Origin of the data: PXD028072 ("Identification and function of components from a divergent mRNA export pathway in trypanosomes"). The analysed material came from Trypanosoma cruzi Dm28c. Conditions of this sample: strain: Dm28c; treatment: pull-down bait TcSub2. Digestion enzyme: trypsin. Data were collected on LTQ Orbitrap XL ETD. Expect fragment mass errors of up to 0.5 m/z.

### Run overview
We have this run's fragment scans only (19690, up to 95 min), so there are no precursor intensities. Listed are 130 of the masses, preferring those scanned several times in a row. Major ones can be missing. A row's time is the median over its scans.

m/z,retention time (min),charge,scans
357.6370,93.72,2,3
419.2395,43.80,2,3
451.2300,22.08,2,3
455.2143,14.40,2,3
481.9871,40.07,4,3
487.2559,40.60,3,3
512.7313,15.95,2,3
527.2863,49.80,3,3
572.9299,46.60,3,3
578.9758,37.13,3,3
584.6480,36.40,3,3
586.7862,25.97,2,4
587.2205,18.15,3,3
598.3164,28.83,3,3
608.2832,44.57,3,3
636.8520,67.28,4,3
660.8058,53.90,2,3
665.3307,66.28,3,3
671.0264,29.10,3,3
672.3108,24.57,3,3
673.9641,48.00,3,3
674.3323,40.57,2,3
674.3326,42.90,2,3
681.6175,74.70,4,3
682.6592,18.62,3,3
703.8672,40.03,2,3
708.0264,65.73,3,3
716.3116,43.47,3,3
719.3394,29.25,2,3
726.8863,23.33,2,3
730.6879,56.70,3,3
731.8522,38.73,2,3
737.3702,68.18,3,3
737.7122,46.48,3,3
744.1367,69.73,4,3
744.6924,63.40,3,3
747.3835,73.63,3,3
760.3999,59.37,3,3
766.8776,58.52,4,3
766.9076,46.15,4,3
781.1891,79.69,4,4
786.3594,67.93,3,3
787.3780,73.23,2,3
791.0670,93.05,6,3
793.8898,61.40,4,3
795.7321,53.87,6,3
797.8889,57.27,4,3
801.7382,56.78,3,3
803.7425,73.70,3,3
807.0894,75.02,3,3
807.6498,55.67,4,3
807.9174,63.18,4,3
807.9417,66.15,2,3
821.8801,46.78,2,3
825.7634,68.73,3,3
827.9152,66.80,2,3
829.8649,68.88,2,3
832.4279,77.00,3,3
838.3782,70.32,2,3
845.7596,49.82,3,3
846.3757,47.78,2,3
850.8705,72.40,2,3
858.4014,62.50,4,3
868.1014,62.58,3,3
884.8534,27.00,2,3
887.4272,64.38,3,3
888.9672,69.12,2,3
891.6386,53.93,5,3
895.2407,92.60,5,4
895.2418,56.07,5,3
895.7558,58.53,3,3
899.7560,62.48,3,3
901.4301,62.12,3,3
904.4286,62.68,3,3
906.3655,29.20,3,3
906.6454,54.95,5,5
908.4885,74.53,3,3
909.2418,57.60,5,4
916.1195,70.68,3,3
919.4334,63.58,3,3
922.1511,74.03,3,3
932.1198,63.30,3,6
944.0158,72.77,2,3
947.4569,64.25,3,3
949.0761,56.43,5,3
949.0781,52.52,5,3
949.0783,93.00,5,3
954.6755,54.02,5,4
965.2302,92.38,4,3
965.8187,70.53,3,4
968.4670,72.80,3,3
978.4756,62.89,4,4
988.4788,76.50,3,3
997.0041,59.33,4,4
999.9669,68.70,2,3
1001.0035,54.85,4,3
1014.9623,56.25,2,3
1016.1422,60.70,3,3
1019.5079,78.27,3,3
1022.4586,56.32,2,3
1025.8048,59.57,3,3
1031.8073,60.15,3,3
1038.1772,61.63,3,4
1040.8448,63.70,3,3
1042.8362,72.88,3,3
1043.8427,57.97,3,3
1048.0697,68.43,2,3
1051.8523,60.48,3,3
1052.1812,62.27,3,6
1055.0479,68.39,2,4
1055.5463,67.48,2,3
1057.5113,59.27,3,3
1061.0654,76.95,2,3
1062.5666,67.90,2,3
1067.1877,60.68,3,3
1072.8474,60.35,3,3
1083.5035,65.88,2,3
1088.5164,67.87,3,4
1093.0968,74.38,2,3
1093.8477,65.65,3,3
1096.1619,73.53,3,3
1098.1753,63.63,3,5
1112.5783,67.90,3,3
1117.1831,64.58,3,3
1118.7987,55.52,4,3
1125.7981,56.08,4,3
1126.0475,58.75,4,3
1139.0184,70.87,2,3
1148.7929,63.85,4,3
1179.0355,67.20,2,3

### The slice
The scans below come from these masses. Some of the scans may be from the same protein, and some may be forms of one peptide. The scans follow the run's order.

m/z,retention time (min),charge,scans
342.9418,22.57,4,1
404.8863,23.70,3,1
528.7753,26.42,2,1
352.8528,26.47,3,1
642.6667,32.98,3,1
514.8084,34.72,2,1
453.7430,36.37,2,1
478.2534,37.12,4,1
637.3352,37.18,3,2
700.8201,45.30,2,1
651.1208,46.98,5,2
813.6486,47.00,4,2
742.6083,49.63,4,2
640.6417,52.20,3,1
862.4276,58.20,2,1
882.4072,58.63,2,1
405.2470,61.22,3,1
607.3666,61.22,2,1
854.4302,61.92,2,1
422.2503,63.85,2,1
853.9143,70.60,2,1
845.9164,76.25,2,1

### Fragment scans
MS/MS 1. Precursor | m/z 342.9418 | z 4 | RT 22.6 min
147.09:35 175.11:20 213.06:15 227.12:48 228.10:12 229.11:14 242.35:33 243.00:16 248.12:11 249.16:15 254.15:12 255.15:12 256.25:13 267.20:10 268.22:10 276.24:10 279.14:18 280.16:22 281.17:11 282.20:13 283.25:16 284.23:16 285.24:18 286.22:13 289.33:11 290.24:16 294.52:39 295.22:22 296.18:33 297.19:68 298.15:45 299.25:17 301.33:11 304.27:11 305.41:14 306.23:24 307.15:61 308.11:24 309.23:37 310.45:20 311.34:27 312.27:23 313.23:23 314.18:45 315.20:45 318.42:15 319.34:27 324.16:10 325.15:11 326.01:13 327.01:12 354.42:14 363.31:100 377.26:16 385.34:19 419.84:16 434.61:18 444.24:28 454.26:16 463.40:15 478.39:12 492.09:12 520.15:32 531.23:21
Interpretation: RTADSLHGSLRR
Estimated confidence: near certain
Alternative assignments: nothing close
Source protein: Probable eukaryotic initiation factor 4A (Tc00.1047053508973.50, Q4DBF7)
Assigned peaks: 175.11 y1 | 309.23 y8+++ or b9+++ | 313.23 y2-H2O | 363.31 y6++ | 419.84 y7++ or b8++ | 444.24 y3 or b4 | 463.40 y8++ or b9++ | 531.23 b5 or y4

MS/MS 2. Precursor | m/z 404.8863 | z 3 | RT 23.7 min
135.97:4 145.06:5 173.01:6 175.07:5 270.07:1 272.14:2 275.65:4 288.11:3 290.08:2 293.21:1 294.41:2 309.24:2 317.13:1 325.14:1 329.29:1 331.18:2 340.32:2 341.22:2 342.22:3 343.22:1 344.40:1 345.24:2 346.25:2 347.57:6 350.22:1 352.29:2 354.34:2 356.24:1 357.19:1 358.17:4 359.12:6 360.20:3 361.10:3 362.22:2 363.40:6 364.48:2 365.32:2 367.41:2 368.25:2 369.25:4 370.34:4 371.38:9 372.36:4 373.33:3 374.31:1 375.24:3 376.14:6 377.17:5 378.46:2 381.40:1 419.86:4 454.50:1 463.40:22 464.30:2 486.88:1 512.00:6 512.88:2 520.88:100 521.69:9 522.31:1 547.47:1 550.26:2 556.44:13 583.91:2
Interpretation: TADSLHGSLRR
Estimated confidence: near certain
Alternative assignments: nothing close
Source protein: Probable eukaryotic initiation factor 4A (Tc00.1047053508973.50, Q4DBF7)
Assigned peaks: 145.06 a2 | 173.01 b2 | 175.07 y1 | 288.11 b3 | 363.40 y6++ | 371.38 y10+++ | 375.24 b4 | 419.86 y7++ | 463.40 y8++ | 520.88 y9++ | 556.44 y10++

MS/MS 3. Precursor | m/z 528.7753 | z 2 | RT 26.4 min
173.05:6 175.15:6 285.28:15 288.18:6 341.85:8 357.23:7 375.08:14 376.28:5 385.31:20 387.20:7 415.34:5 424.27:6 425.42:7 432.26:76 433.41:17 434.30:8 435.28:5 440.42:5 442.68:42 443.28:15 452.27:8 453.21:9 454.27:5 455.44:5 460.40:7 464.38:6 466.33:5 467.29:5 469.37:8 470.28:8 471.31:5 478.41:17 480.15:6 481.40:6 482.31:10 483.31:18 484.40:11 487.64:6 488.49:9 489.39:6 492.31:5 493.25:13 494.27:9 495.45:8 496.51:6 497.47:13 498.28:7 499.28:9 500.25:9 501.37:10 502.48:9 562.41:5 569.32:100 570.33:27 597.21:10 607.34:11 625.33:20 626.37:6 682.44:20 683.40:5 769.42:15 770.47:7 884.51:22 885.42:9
Relative to scan 2, this peptide measures about 156.10 Da lighter. Shared peaks include scan 2's b2 and y1. Moved by the same mass, divided by the ion's charge: scan 2's y6++ to 285.28 (y5++ here), y9++ to 442.68 (y8++ here), y10++ to 478.41 (y9++ here).
Interpretation: TADSLHGSLR
Estimated confidence: near certain
Alternative assignments: nothing close
Source protein: Probable eukaryotic initiation factor 4A (Tc00.1047053508973.50, Q4DBF7)
Assigned peaks: 173.05 b2 | 175.15 y1 | 285.28 y5++ | 375.08 b4 or y3 | 385.31 y7++ or b8++ | 415.34 y4-NH3 | 432.26 y4 | 433.41 y4 iso1 | 442.68 y8++ | 470.28 b5-H2O | 478.41 y9++ | 569.32 y5 | 570.33 y5 iso1 | 607.34 b6-H2O | 625.33 b6 | 626.37 b6 iso1 | 682.44 y6 | 683.40 y6 iso1 | 769.42 y7 or b8 | 884.51 y8 | 885.42 y8 iso1

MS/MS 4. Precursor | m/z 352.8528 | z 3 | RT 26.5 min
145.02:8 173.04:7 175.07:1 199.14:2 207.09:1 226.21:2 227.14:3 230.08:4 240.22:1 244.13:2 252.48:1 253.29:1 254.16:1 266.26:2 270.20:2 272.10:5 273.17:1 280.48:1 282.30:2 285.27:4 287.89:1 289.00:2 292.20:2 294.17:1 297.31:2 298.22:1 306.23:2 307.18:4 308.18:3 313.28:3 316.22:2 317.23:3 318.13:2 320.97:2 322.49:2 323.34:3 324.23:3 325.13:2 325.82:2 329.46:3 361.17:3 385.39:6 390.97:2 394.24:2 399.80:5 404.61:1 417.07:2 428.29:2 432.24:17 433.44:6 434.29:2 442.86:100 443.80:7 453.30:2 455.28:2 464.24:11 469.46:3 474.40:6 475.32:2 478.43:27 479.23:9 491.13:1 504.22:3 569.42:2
The same neutral mass as scan 3, in a different charge state and at about the same time. The peaks in common include that scan's b2, y4, y8++ and y9++.
Interpretation: TADSLHGSLR
Estimated confidence: near certain
Alternative assignments: nothing close
Source protein: Probable eukaryotic initiation factor 4A (Tc00.1047053508973.50, Q4DBF7)
Assigned peaks: 173.04 b2 | 432.24 y4 | 442.86 y8++ | 478.43 y9++

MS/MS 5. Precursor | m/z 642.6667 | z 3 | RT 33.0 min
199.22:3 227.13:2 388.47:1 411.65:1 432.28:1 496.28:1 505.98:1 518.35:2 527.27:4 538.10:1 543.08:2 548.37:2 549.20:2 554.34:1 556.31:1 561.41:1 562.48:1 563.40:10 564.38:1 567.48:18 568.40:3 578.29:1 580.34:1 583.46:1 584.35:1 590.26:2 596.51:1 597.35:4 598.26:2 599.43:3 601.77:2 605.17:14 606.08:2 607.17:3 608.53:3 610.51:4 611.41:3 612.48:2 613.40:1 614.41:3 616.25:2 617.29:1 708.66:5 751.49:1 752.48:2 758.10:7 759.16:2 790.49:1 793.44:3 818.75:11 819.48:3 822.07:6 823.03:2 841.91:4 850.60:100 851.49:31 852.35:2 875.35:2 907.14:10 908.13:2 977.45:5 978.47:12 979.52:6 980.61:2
Interpretation: ILGGAVM(ox)AIHGDKEQSQR
Estimated confidence: near certain
Alternative assignments: nothing close
Source protein: Probable eukaryotic initiation factor 4A (Tc00.1047053508973.50, Q4DBF7)
Assigned peaks: 199.22 a2 | 227.13 b2 | 567.48 b12-H2O++ or y16+++ | 605.17 y17+++ | 708.66 y12++ | 758.10 y13++ | 793.44 y14++ | 822.07 y15++ | 850.60 y16++ | 907.14 y17++

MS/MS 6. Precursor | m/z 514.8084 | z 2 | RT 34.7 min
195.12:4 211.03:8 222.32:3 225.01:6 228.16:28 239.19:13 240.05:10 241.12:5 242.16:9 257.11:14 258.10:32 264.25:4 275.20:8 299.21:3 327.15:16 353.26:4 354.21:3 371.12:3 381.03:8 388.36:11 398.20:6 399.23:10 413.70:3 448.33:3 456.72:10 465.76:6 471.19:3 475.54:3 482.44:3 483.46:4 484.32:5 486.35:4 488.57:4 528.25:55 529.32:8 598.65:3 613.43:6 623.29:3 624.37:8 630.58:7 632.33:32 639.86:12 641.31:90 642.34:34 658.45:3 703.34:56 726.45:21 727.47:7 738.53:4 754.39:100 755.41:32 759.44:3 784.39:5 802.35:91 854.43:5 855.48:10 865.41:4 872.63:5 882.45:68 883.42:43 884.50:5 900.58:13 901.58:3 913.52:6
Interpretation: RLEEILQK
Estimated confidence: near certain
Alternative assignments: nothing close
Source protein: Probable eukaryotic initiation factor 4A (Tc00.1047053508973.50, Q4DBF7)
Assigned peaks: 242.16 a2 | 257.11 y2-H2O | 258.10 y2-NH3 | 275.20 y2 | 388.36 y3 | 399.23 b3 | 484.32 y4-NH3 | 528.25 b4 | 529.32 b4 iso1 | 623.29 b5-H2O | 624.37 b5-NH3 | 641.31 b5 | 642.34 b5 iso1 | 726.45 a6 | 754.39 b6 | 755.41 b6 iso1 | 759.44 y6 | 855.48 y7-NH3 | 865.41 b7-NH3 | 882.45 b7 | 883.42 b7 iso1

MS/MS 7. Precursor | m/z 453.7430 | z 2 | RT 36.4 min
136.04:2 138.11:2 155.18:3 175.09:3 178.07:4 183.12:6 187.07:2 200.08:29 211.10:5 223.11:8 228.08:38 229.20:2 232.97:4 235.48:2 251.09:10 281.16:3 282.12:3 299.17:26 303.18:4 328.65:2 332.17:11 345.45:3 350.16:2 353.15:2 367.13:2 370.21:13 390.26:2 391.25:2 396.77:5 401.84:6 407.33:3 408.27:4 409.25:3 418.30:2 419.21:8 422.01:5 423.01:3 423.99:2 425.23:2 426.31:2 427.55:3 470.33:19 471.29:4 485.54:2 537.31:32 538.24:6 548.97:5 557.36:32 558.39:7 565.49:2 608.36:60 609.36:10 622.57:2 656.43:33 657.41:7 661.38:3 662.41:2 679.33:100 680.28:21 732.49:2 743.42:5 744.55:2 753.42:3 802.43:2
Interpretation: NLAASFQR
Estimated confidence: near certain
Alternative assignments: nothing close
Source protein: Probable eukaryotic initiation factor 4A (Tc00.1047053508973.50, Q4DBF7)
Assigned peaks: 175.09 y1 | 200.08 a2 | 211.10 b2-NH3 | 228.08 b2 | 281.16 b3-H2O | 299.17 b3 | 303.18 y2 | 353.15 b4-NH3 | 370.21 b4 | 396.77 y7++ | 537.31 y4 | 538.24 y4 iso1 | 608.36 y5 | 609.36 y5 iso1 | 661.38 y6-H2O | 679.33 y6 | 680.28 y6 iso1

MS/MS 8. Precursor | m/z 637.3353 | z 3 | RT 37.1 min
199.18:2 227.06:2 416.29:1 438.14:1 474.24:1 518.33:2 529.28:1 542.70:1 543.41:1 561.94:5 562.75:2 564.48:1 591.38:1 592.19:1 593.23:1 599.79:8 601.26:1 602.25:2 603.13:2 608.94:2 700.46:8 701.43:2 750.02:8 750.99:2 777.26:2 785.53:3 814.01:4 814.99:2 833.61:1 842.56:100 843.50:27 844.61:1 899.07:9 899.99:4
Against scan 5, this peptide measures about 15.99 Da lighter. Shifted by that mass, divided by the ion's charge: that scan's y12++ to 700.46, y13++ to 750.02, y14++ to 785.53, y15++ to 814.01, y16++ to 842.56.
Interpretation: ILGGAVMAIHGDKEQSQR
Estimated confidence: near certain
Alternative assignments: nothing close
Source protein: Probable eukaryotic initiation factor 4A (Tc00.1047053508973.50, Q4DBF7)
Assigned peaks: 561.94 y16+++ | 599.79 y10++ or y17+++ | 700.46 y12++ | 750.02 y13++ | 785.53 y14++ | 814.01 y15++ | 842.56 y16++ | 899.07 y17++

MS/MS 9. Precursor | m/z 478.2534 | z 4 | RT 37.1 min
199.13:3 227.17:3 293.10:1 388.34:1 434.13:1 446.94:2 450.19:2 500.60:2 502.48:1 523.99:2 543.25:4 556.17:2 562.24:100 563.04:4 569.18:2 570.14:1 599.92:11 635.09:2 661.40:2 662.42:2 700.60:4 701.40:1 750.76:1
Interpretation: ILGGAVMAIHGDKEQSQR
Estimated confidence: very likely
Alternative assignments: nothing close
Source protein: Probable eukaryotic initiation factor 4A (Tc00.1047053508973.50, Q4DBF7)
Assigned peaks: 199.13 a2 | 227.17 b2 | 500.60 y13+++ | 562.24 y16+++ | 700.60 y12++

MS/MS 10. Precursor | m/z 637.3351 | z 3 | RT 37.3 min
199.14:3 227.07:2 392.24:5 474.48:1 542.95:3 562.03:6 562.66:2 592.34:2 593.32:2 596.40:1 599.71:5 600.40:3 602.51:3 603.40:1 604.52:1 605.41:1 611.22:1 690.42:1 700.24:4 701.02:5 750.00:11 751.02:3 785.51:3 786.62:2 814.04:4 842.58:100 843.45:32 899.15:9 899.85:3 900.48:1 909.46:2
The same precursor as scan 8 and at about the same time. The peaks in common include scan 8's y12++, y13++, y14++, y15++, y16++, y16+++ and y17++.
Interpretation: ILGGAVMAIHGDKEQSQR
Estimated confidence: near certain
Alternative assignments: nothing close
Source protein: Probable eukaryotic initiation factor 4A (Tc00.1047053508973.50, Q4DBF7)
Assigned peaks: 199.14 a2 | 227.07 b2 | 562.03 y16+++ | 700.24 y12++ | 750.00 y13++ | 785.51 y14++ | 814.04 y15++ | 842.58 y16++ | 899.15 y17++

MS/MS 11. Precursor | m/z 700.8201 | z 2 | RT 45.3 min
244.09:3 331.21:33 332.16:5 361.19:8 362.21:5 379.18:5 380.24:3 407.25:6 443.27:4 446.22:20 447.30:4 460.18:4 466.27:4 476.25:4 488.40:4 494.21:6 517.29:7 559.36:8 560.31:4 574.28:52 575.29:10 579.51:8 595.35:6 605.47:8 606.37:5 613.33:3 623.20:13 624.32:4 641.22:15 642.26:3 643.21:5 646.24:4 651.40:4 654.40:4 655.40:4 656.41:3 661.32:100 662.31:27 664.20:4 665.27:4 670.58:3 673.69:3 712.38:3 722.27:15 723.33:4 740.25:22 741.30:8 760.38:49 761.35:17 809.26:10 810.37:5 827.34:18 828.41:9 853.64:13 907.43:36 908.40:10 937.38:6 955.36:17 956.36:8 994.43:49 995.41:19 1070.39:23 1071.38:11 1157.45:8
Interpretation: GDAYSFVSGADPSK
Estimated confidence: near certain
Alternative assignments: nothing close
Source protein: Probable eukaryotic initiation factor 4A (Tc00.1047053508973.50, Q4DBF7)
Assigned peaks: 244.09 b3 | 331.21 y3 | 379.18 a4 | 407.25 b4 | 446.22 y4 | 447.30 y4 iso1 | 466.27 a5 | 476.25 b5-H2O | 494.21 b5 | 517.29 y5 | 574.28 y6 | 575.29 y6 iso1 | 613.33 a6 | 623.20 b6-H2O | 624.32 b6-H2O iso1 | 641.22 b6 | 642.26 b6 iso1 | 643.21 y7-H2O | 661.32 y7 | 662.31 y7 iso1 | 722.27 b7-H2O | 723.33 b7-H2O iso1 | 740.25 b7 | 741.30 b7 iso1 | 760.38 y8 | 761.35 y8 iso1 | 809.26 b8-H2O | 810.37 b8-H2O iso1 | 827.34 b8 | 828.41 b8 iso1 | 907.43 y9 | 908.40 y9 iso1 | 937.38 b10-H2O | 955.36 b10 | 956.36 b10 iso1 | 994.43 y10 | 995.41 y10 iso1 | 1070.39 b11 | 1071.38 b11 iso1 | 1157.45 y11

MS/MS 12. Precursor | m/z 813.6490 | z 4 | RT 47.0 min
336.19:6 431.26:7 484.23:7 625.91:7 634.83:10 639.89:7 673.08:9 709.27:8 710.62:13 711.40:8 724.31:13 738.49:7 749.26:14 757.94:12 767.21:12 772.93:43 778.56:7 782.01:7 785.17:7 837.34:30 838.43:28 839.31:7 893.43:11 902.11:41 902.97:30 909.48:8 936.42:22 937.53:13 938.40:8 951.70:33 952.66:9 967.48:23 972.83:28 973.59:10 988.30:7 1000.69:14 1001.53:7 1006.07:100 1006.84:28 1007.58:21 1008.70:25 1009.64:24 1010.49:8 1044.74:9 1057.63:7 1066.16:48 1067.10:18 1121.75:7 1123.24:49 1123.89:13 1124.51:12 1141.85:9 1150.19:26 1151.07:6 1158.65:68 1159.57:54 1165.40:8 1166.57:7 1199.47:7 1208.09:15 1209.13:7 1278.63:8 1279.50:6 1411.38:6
Interpretation: VHVGSEDLVANNDVC(cam)QHVIVVEEYDKQR
Estimated confidence: near certain
Alternative assignments: nothing close
Source protein: Probable eukaryotic initiation factor 4A (Tc00.1047053508973.50, Q4DBF7)
Assigned peaks: 336.19 b3 | 431.26 y3 | 484.23 y7++ | 634.83 y15+++ | 639.89 y10++ | 673.08 y16+++ | 709.27 y5 | 724.31 b7 | 749.26 y18+++ | 757.94 y12++ | 772.93 y19+++ | 837.34 b8 | 902.11 y14++ | 936.42 b9 | 937.53 b9 iso1 | 951.70 y15++ | 967.48 y7 | 972.83 y25+++ | 1006.07 y26+++ | 1007.58 b10 | 1066.16 y17++ | 1121.75 b11 | 1123.24 y18++ | 1158.65 y19++ | 1165.40 y9 | 1166.57 y9 iso1 | 1208.09 y20++ or b22++ | 1278.63 y10 | 1279.50 y10 iso1 | 1411.38 b25++

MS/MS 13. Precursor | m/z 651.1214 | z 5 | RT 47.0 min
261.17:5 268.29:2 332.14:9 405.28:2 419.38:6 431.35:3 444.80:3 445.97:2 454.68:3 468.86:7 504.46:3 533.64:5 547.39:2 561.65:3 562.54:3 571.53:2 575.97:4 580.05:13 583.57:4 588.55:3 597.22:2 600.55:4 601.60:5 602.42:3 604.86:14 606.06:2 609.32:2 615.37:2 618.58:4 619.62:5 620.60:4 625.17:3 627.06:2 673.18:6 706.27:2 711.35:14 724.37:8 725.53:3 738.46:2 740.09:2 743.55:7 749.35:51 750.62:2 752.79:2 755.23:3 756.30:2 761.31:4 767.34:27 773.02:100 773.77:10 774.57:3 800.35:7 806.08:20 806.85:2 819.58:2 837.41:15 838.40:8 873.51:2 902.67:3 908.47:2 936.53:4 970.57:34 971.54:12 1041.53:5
Same neutral mass as scan 12, at another charge and at about the same time. The peaks in common include scan 12's b7, b8, b9, y3, y18+++ and y19+++.
Interpretation: VHVGSEDLVANNDVC(cam)QHVIVVEEYDKQR
Estimated confidence: near certain
Alternative assignments: nothing close
Source protein: Probable eukaryotic initiation factor 4A (Tc00.1047053508973.50, Q4DBF7)
Assigned peaks: 431.35 y3 | 609.32 b6 | 706.27 b7-H2O | 711.35 y17+++ | 724.37 b7 | 749.35 y18+++ | 773.02 y19+++ | 837.41 b8 | 936.53 b9

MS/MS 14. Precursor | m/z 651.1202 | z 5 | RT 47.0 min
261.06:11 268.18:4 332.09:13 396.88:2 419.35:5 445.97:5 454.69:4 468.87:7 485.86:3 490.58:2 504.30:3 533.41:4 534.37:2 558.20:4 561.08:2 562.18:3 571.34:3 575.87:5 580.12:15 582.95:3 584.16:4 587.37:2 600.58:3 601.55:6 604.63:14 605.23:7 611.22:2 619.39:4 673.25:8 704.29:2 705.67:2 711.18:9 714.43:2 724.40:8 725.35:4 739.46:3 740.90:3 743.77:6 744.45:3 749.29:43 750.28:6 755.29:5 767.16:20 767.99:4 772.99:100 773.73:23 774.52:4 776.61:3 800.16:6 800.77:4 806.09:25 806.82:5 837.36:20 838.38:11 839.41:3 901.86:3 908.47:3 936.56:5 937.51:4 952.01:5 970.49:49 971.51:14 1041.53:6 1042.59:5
The same neutral mass as scan 12, at another charge and at about the same time. The peaks in common include scan 12's b7, b8, b9, y18+++ and y19+++.
Interpretation: VHVGSEDLVANNDVC(cam)QHVIVVEEYDKQR
Estimated confidence: very likely
Alternative assignments: nothing close
Source protein: Probable eukaryotic initiation factor 4A (Tc00.1047053508973.50, Q4DBF7)
Assigned peaks: 711.18 y17+++ | 724.40 b7 | 749.29 y18+++ | 772.99 y19+++ | 837.36 b8 | 936.56 b9 | 937.51 b9 iso1

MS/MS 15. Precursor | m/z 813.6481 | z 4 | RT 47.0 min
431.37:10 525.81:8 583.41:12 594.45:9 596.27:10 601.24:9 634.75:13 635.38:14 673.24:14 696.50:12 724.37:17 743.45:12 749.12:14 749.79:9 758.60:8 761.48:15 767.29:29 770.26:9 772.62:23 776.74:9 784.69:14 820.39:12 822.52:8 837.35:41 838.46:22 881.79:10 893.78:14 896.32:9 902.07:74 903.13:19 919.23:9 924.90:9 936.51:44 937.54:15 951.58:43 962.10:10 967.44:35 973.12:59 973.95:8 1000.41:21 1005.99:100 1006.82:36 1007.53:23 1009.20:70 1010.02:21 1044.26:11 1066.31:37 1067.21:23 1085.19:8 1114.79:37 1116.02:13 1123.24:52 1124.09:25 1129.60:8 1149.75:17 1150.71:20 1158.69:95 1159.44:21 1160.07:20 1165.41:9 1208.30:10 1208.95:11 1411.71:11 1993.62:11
The same neutral mass as scan 14, in a different charge state and at about the same time. Recurring here: that scan's b7, b8 and b9.
Interpretation: VHVGSEDLVANNDVC(cam)QHVIVVEEYDKQR
Estimated confidence: near certain
Alternative assignments: nothing close
Source protein: Probable eukaryotic initiation factor 4A (Tc00.1047053508973.50, Q4DBF7)
Assigned peaks: 431.37 y3 | 583.41 y9++ | 634.75 y15+++ | 673.24 y16+++ | 696.50 b19+++ | 724.37 b7 | 749.12 y18+++ or y12-H2O++ | 820.39 y6-H2O or b8-NH3 | 837.35 b8 | 881.79 y22+++ | 902.07 y14++ | 924.90 y23+++ | 936.51 b9 | 937.54 b9 iso1 | 951.58 y15++ | 967.44 y7 | 973.12 y25+++ | 1005.99 y26+++ | 1007.53 b10 | 1009.20 y16++ | 1044.26 b19++ | 1066.31 y17++ | 1123.24 y18++ | 1149.75 y19-H2O++ | 1158.69 y19++ | 1208.30 y20++

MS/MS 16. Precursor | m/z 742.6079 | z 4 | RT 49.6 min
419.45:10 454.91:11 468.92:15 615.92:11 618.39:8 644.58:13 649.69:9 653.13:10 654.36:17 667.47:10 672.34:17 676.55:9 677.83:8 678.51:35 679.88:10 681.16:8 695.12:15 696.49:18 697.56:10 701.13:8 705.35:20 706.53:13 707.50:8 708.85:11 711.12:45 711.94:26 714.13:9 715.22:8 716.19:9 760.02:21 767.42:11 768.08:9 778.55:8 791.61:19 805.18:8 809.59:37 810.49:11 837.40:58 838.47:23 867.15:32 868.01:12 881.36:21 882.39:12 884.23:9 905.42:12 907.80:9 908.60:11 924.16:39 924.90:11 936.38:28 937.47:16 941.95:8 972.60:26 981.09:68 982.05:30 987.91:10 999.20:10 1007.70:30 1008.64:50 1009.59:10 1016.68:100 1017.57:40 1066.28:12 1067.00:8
Compared with scan 15, the neutral mass is about 284.16 Da lighter. The peaks in common include scan 15's b8 and b9. Shifted by that mass, divided by the ion's charge: that scan's y14++ to 760.02 (y12++ here), y15++ to 809.59 (y13++ here), y16++ to 867.15 (y14++ here), y17++ to 924.16 (y15++ here), y18++ to 981.09 (y16++ here).
Interpretation: VHVGSEDLVANNDVC(cam)QHVIVVEEYDK
Estimated confidence: very likely
Alternative assignments: nothing close
Source protein: Probable eukaryotic initiation factor 4A (Tc00.1047053508973.50, Q4DBF7)
Assigned peaks: 419.45 b8++ | 468.92 b9++ | 618.39 b12++ | 711.12 y18+++ | 760.02 y12++ | 805.18 b15++ | 809.59 y13++ | 837.40 b8 | 838.47 b8 iso1 | 867.15 y14++ | 881.36 y7 | 882.39 y7 iso1 | 924.16 y15++ | 936.38 b9 | 937.47 b9 iso1 | 981.09 y16++ | 1007.70 b10 or y17-H2O++ | 1016.68 y17++ | 1066.28 y18++

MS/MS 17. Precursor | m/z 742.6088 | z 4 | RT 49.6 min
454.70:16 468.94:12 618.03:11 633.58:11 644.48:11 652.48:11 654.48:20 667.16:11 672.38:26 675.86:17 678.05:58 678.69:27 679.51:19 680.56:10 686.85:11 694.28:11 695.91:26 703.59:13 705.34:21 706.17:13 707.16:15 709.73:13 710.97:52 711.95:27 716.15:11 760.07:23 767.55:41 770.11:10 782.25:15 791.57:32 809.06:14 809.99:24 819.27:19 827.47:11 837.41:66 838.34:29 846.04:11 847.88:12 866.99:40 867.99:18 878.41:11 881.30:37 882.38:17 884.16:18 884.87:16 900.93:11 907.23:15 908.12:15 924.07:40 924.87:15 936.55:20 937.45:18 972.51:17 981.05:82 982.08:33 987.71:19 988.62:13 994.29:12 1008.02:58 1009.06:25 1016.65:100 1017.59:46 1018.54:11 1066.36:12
Same precursor as scan 16 and at about the same time. Recurring here: scan 16's b9, b9++, y7, y14++, y15++, y16++, y17++ and y18+++.
Interpretation: VHVGSEDLVANNDVC(cam)QHVIVVEEYDK
Estimated confidence: near certain
Alternative assignments: nothing close
Source protein: Probable eukaryotic initiation factor 4A (Tc00.1047053508973.50, Q4DBF7)
Assigned peaks: 468.94 b9++ | 675.86 b13++ | 678.05 y17+++ | 710.97 y18+++ | 782.25 y6 | 837.41 b8 | 838.34 b8 iso1 | 866.99 y14++ | 881.30 y7 | 882.38 y7 iso1 | 924.07 y15++ | 936.55 b9 | 981.05 y16++ | 987.71 b18++ | 1016.65 y17++

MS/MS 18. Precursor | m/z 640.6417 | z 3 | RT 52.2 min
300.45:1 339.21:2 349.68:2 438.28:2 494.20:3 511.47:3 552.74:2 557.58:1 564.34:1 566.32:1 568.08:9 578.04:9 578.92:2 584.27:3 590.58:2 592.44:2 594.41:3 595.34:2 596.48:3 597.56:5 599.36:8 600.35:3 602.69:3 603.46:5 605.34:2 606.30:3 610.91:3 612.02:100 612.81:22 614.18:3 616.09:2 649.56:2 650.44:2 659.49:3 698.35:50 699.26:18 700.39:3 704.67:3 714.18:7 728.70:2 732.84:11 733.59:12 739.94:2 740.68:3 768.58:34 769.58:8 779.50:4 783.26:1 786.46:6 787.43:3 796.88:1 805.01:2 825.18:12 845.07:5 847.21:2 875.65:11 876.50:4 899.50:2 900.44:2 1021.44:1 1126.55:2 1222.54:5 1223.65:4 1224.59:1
Interpretation: RANQEVPPELYEMMGR
Estimated confidence: near certain
Alternative assignments: nothing close
Source protein: Probable eukaryotic initiation factor 4A (Tc00.1047053508973.50, Q4DBF7)
Assigned peaks: 494.20 y4 | 511.47 b9++ | 568.08 b10++ | 599.36 b5 | 600.35 b5 iso1 | 605.34 y5-H2O | 606.30 y5-NH3 | 612.02 y10++ | 698.35 b6 | 699.26 b6 iso1 | 779.50 b13++ | 786.46 y6 | 787.43 y6 iso1 | 845.07 b14++ | 847.21 y14++ | 899.50 y7 | 1222.54 y10 | 1223.65 y10 iso1

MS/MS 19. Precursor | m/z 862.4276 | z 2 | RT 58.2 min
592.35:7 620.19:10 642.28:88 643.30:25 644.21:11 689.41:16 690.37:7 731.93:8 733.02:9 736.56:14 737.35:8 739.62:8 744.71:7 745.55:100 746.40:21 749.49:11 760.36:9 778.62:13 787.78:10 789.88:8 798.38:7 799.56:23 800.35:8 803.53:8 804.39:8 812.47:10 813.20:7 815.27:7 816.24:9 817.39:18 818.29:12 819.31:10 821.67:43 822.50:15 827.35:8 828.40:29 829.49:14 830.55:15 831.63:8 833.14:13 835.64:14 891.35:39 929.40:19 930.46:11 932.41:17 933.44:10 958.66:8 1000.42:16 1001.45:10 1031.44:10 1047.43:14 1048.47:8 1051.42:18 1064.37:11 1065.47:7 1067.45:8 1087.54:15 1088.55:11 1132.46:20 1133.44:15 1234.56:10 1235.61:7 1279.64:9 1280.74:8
Interpretation: QTLM(ox)FSATWPQEIR
Estimated confidence: near certain
Alternative assignments: nothing close
Source protein: Probable eukaryotic initiation factor 4A (Tc00.1047053508973.50, Q4DBF7)
Assigned peaks: 620.19 b5-NH3 | 642.28 y5 | 643.30 y5 iso1 | 798.38 y13++ | 828.40 y6 | 829.49 y6 iso1 | 929.40 y7 | 930.46 y7 iso1 | 1000.42 y8 | 1001.45 y8 iso1 | 1064.37 b9-H2O | 1087.54 y9 | 1088.55 y9 iso1 | 1234.56 y10 | 1235.61 y10 iso1

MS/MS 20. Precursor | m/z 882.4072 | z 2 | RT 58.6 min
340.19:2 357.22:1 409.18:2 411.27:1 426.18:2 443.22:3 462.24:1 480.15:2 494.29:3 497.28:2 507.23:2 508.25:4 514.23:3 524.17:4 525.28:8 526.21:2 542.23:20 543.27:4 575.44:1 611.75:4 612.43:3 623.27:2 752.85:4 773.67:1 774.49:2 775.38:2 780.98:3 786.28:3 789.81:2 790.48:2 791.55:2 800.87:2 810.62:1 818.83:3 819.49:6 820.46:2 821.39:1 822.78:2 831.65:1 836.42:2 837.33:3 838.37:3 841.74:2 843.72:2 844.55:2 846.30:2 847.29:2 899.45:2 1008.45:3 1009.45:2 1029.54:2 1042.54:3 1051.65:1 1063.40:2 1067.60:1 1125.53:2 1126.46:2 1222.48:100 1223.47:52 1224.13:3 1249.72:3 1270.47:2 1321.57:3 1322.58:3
Relative to scan 18, the neutral mass is about 156.10 Da lighter. Recurring here: that scan's y4, y6, y7, y10 and y10++. Moved by the same mass: scan 18's b5 to 443.22 (b4 here), b6 to 542.23 (b5 here).
Interpretation: ANQEVPPELYEMMGR
Estimated confidence: near certain
Alternative assignments: nothing close
Source protein: Probable eukaryotic initiation factor 4A (Tc00.1047053508973.50, Q4DBF7)
Assigned peaks: 426.18 b4-NH3 | 443.22 b4 | 494.29 y4 | 514.23 a5 | 524.17 b5-H2O | 525.28 b5-NH3 | 526.21 b5-NH3 iso1 | 542.23 b5 | 543.27 b5 iso1 | 611.75 y10++ | 623.27 y5 | 786.28 y6 | 837.33 a8 | 899.45 y7 | 1222.48 y10 | 1223.47 y10 iso1 | 1321.57 y11 | 1322.58 y11 iso1

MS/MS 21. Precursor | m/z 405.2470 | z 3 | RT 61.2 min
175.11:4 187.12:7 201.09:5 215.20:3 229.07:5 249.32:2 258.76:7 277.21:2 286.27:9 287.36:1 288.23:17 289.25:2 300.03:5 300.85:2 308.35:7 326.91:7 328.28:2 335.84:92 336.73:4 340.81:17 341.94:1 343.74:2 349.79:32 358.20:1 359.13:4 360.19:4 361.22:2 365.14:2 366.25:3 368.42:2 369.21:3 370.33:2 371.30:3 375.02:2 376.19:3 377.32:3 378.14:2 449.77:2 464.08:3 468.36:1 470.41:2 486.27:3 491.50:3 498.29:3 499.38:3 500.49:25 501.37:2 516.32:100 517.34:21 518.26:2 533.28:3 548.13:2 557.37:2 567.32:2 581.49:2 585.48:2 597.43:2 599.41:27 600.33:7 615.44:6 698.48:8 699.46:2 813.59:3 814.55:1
Interpretation: TIRDLVDLLR
Estimated confidence: near certain
Alternative assignments: nothing close
Source protein: Probable eukaryotic initiation factor 4A (Tc00.1047053508973.50, Q4DBF7)
Assigned peaks: 175.11 y1 | 187.12 a2 | 215.20 b2 | 288.23 y2 | 308.35 y5++ | 340.81 b6-H2O++ | 349.79 b6++ | 371.30 b3 | 486.27 b4 | 498.29 y4-H2O | 500.49 y8++ | 516.32 y4 | 517.34 y4 iso1 | 597.43 y5-H2O | 599.41 b5 | 600.33 b5 iso1 | 615.44 y5 | 698.48 b6 | 699.46 b6 iso1 | 813.59 b7 | 814.55 b7 iso1

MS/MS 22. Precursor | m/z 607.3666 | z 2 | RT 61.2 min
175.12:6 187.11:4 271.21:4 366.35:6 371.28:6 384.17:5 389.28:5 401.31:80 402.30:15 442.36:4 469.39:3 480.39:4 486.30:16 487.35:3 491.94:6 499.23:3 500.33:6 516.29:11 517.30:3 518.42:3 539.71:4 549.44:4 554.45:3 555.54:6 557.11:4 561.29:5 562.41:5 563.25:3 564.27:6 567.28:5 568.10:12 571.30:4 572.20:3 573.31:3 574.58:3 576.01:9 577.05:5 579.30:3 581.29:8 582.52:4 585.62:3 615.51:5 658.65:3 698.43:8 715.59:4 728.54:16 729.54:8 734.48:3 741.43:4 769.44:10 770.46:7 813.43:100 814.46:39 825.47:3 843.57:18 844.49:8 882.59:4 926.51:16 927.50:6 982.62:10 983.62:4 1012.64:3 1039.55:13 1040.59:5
Same neutral mass as scan 21, at another charge and at about the same time. The peaks in common include scan 21's b3, b4, b6, b7, y1, y4, y5 and y8++.
Interpretation: TIRDLVDLLR
Estimated confidence: near certain
Alternative assignments: nothing close
Source protein: Probable eukaryotic initiation factor 4A (Tc00.1047053508973.50, Q4DBF7)
Assigned peaks: 175.12 y1 | 187.11 a2 | 271.21 y2-NH3 | 371.28 b3 | 401.31 y3 | 402.30 y3 iso1 | 469.39 b4-NH3 | 486.30 b4 | 487.35 b4 iso1 | 500.33 y8++ | 516.29 y4 | 517.30 y4 iso1 | 581.29 b5-H2O | 615.51 y5 | 698.43 b6 | 728.54 y6 | 729.54 y6 iso1 | 813.43 b7 | 814.46 b7 iso1 | 825.47 y7-H2O | 843.57 y7 | 844.49 y7 iso1 | 926.51 b8 | 927.50 b8 iso1 | 982.62 y8-NH3 | 983.62 y8-NH3 iso1 | 1039.55 b9 | 1040.59 b9 iso1

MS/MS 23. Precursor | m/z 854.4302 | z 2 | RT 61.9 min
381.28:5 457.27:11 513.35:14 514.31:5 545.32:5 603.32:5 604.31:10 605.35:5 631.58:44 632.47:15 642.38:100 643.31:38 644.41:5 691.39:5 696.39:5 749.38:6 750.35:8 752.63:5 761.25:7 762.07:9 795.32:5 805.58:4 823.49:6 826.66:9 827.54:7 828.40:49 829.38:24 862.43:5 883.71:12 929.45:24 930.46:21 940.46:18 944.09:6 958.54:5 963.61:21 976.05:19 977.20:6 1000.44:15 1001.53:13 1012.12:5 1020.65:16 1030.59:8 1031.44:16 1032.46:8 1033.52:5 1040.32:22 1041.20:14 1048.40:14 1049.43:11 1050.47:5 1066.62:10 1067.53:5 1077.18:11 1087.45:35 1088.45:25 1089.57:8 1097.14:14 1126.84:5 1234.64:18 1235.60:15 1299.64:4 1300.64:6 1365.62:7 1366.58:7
Against scan 19, this peptide measures about 15.99 Da lighter. The peaks in common include that scan's y5, y6, y7, y8, y9 and y10.
Interpretation: QTLMFSATWPQEIR
Estimated confidence: near certain
Alternative assignments: nothing close
Source protein: Probable eukaryotic initiation factor 4A (Tc00.1047053508973.50, Q4DBF7)
Assigned peaks: 457.27 b4-NH3 | 545.32 y4 | 603.32 b5-H2O | 604.31 b5-NH3 | 605.35 b5-NH3 iso1 | 642.38 y5 | 643.31 y5 iso1 | 691.39 b6-NH3 | 761.25 b7-H2O | 828.40 y6 | 829.38 y6 iso1 | 862.43 b8-H2O | 929.45 y7 | 1000.44 y8 | 1048.40 b9-H2O | 1066.62 b9 | 1067.53 b9 iso1 | 1087.45 y9 | 1088.45 y9 iso1 | 1234.64 y10 | 1235.60 y10 iso1 | 1365.62 y11

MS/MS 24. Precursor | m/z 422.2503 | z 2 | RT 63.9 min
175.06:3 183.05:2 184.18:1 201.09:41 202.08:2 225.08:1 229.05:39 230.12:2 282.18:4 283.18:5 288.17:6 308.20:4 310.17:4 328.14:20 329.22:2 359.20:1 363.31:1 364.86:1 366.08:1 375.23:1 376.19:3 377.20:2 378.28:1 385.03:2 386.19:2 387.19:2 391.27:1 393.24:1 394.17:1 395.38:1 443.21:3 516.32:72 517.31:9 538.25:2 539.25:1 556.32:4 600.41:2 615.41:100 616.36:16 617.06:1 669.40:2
Compared with scan 22, this peptide measures about 370.23 Da lighter. The peaks in common include that scan's y1, y4 and y5. Shifted by that mass: that scan's b6 to 328.14 (b3 here), b7 to 443.21 (b4 here), b8 to 556.32 (b5 here), b9 to 669.40 (b6 here).
Interpretation: DLVDLLR
Estimated confidence: very likely
Alternative assignments: nothing close
Source protein: Probable eukaryotic initiation factor 4A (Tc00.1047053508973.50, Q4DBF7)
Assigned peaks: 175.06 y1 | 201.09 a2 | 229.05 b2 | 288.17 y2 | 308.20 y5++ | 310.17 b3-H2O | 328.14 b3 | 443.21 b4 | 516.32 y4 | 517.31 y4 iso1 | 538.25 b5-H2O | 556.32 b5 | 615.41 y5 | 616.36 y5 iso1 | 669.40 b6

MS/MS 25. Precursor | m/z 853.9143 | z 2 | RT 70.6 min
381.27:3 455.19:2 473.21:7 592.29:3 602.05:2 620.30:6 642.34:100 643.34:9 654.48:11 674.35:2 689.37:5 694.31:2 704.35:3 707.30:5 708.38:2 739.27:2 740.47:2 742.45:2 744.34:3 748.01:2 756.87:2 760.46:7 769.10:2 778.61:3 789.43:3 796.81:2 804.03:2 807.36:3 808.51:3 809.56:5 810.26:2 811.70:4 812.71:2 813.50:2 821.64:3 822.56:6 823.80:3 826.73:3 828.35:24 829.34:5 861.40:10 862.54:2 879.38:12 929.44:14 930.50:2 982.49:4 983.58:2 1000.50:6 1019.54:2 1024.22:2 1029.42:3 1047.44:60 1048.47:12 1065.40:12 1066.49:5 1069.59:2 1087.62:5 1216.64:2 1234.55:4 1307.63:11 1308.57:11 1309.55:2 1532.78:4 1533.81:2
Relative to scan 19, the neutral mass is about 17.03 Da lighter. Shared peaks include that scan's y5, y6, y7, y8, y9 and y10.
Interpretation: (pyro)-QTLM(ox)FSATWPQEIR
Estimated confidence: near certain
Alternative assignments: nothing close
Source protein: Probable eukaryotic initiation factor 4A (Tc00.1047053508973.50, Q4DBF7)
Assigned peaks: 455.19 b4-H2O | 473.21 b4 | 592.29 a5 | 620.30 b5 | 642.34 y5 | 643.34 y5 iso1 | 689.37 b6-H2O | 707.30 b6 | 708.38 b6 iso1 | 760.46 b7-H2O | 828.35 y6 | 829.34 y6 iso1 | 861.40 b8-H2O | 862.54 b8-H2O iso1 | 879.38 b8 | 929.44 y7 | 930.50 y7 iso1 | 982.49 y8-H2O | 1000.50 y8 | 1047.44 b9-H2O | 1065.40 b9 | 1066.49 b9 iso1 | 1069.59 y9-H2O | 1087.62 y9 | 1216.64 y10-H2O | 1234.55 y10 | 1532.78 b13 | 1533.81 b13 iso1

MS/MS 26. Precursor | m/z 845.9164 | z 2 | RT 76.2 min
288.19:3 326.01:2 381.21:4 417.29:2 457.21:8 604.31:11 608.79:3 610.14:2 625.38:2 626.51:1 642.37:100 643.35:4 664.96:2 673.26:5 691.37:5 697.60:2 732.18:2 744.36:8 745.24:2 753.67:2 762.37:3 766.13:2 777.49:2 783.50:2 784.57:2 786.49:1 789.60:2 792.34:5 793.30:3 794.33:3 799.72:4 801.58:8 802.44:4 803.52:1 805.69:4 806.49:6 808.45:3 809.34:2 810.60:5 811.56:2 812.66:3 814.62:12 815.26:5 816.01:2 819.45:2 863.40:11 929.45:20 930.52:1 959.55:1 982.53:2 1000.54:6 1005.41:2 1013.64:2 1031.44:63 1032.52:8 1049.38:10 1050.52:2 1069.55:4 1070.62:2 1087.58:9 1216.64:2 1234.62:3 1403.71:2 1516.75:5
Relative to scan 25, this peptide measures about 16.00 Da lighter. Shared peaks include that scan's y5, y7, y8, y9 and y10. Moved by the same mass: scan 25's b4 to 457.21, b5 to 604.31, b6 to 691.37, b8 to 863.40, b9 to 1049.38.
Interpretation: (pyro)-QTLMFSATWPQEIR
Estimated confidence: near certain
Alternative assignments: nothing close
Source protein: Probable eukaryotic initiation factor 4A (Tc00.1047053508973.50, Q4DBF7)
Assigned peaks: 288.19 y2 | 417.29 y3 | 457.21 b4 | 604.31 b5 | 608.79 y10-H2O++ | 642.37 y5 | 643.35 y5 iso1 | 673.26 b6-H2O | 691.37 b6 | 744.36 b7-H2O | 745.24 b7-H2O iso1 | 762.37 b7 | 863.40 b8 | 929.45 y7 | 930.52 y7 iso1 | 982.53 y8-H2O | 1000.54 y8 | 1031.44 b9-H2O | 1049.38 b9 | 1050.52 b9 iso1 | 1069.55 y9-H2O | 1087.58 y9 | 1216.64 y10-H2O | 1234.62 y10 | 1516.75 b13

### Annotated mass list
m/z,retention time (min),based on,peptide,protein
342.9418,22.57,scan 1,RTADSLHGSLRR,Probable eukaryotic initiation factor 4A (Q4DBF7)
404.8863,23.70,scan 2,TADSLHGSLRR,Probable eukaryotic initiation factor 4A (Q4DBF7)
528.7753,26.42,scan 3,TADSLHGSLR,Probable eukaryotic initiation factor 4A (Q4DBF7)
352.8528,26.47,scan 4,TADSLHGSLR,Probable eukaryotic initiation factor 4A (Q4DBF7)
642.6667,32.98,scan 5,ILGGAVM(ox)AIHGDKEQSQR,Probable eukaryotic initiation factor 4A (Q4DBF7)
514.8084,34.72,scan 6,RLEEILQK,Probable eukaryotic initiation factor 4A (Q4DBF7)
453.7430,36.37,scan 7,NLAASFQR,Probable eukaryotic initiation factor 4A (Q4DBF7)
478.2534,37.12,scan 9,ILGGAVMAIHGDKEQSQR,Probable eukaryotic initiation factor 4A (Q4DBF7)
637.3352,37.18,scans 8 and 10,ILGGAVMAIHGDKEQSQR,Probable eukaryotic initiation factor 4A (Q4DBF7)
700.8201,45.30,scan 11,GDAYSFVSGADPSK,Probable eukaryotic initiation factor 4A (Q4DBF7)
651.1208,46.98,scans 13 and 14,VHVGSEDLVANNDVC(cam)QHVIVVEEYDKQR,Probable eukaryotic initiation factor 4A (Q4DBF7)
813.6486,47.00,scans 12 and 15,VHVGSEDLVANNDVC(cam)QHVIVVEEYDKQR,Probable eukaryotic initiation factor 4A (Q4DBF7)
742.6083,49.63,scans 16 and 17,VHVGSEDLVANNDVC(cam)QHVIVVEEYDK,Probable eukaryotic initiation factor 4A (Q4DBF7)
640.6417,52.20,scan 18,RANQEVPPELYEMMGR,Probable eukaryotic initiation factor 4A (Q4DBF7)
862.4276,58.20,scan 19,QTLM(ox)FSATWPQEIR,Probable eukaryotic initiation factor 4A (Q4DBF7)
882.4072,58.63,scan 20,ANQEVPPELYEMMGR,Probable eukaryotic initiation factor 4A (Q4DBF7)
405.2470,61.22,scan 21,TIRDLVDLLR,Probable eukaryotic initiation factor 4A (Q4DBF7)
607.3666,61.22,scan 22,TIRDLVDLLR,Probable eukaryotic initiation factor 4A (Q4DBF7)
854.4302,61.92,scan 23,QTLMFSATWPQEIR,Probable eukaryotic initiation factor 4A (Q4DBF7)
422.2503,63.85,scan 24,DLVDLLR,Probable eukaryotic initiation factor 4A (Q4DBF7)
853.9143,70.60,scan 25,(pyro)-QTLM(ox)FSATWPQEIR,Probable eukaryotic initiation factor 4A (Q4DBF7)
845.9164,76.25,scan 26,(pyro)-QTLMFSATWPQEIR,Probable eukaryotic initiation factor 4A (Q4DBF7)

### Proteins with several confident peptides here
- Scans 1, 2, 3, 4, 5, 6, 7, 8, 9, 10, 11, 12, 13, 14, 15, 16, 17, 18, 19, 20, 21, 22, 23, 24, 25 and 26: 14 peptides of Probable eukaryotic initiation factor 4A (Tc00.1047053508973.50, Q4DBF7). These scans cover residues 251-272, 277-312, 326-355 and 414-453 of its 622 residues.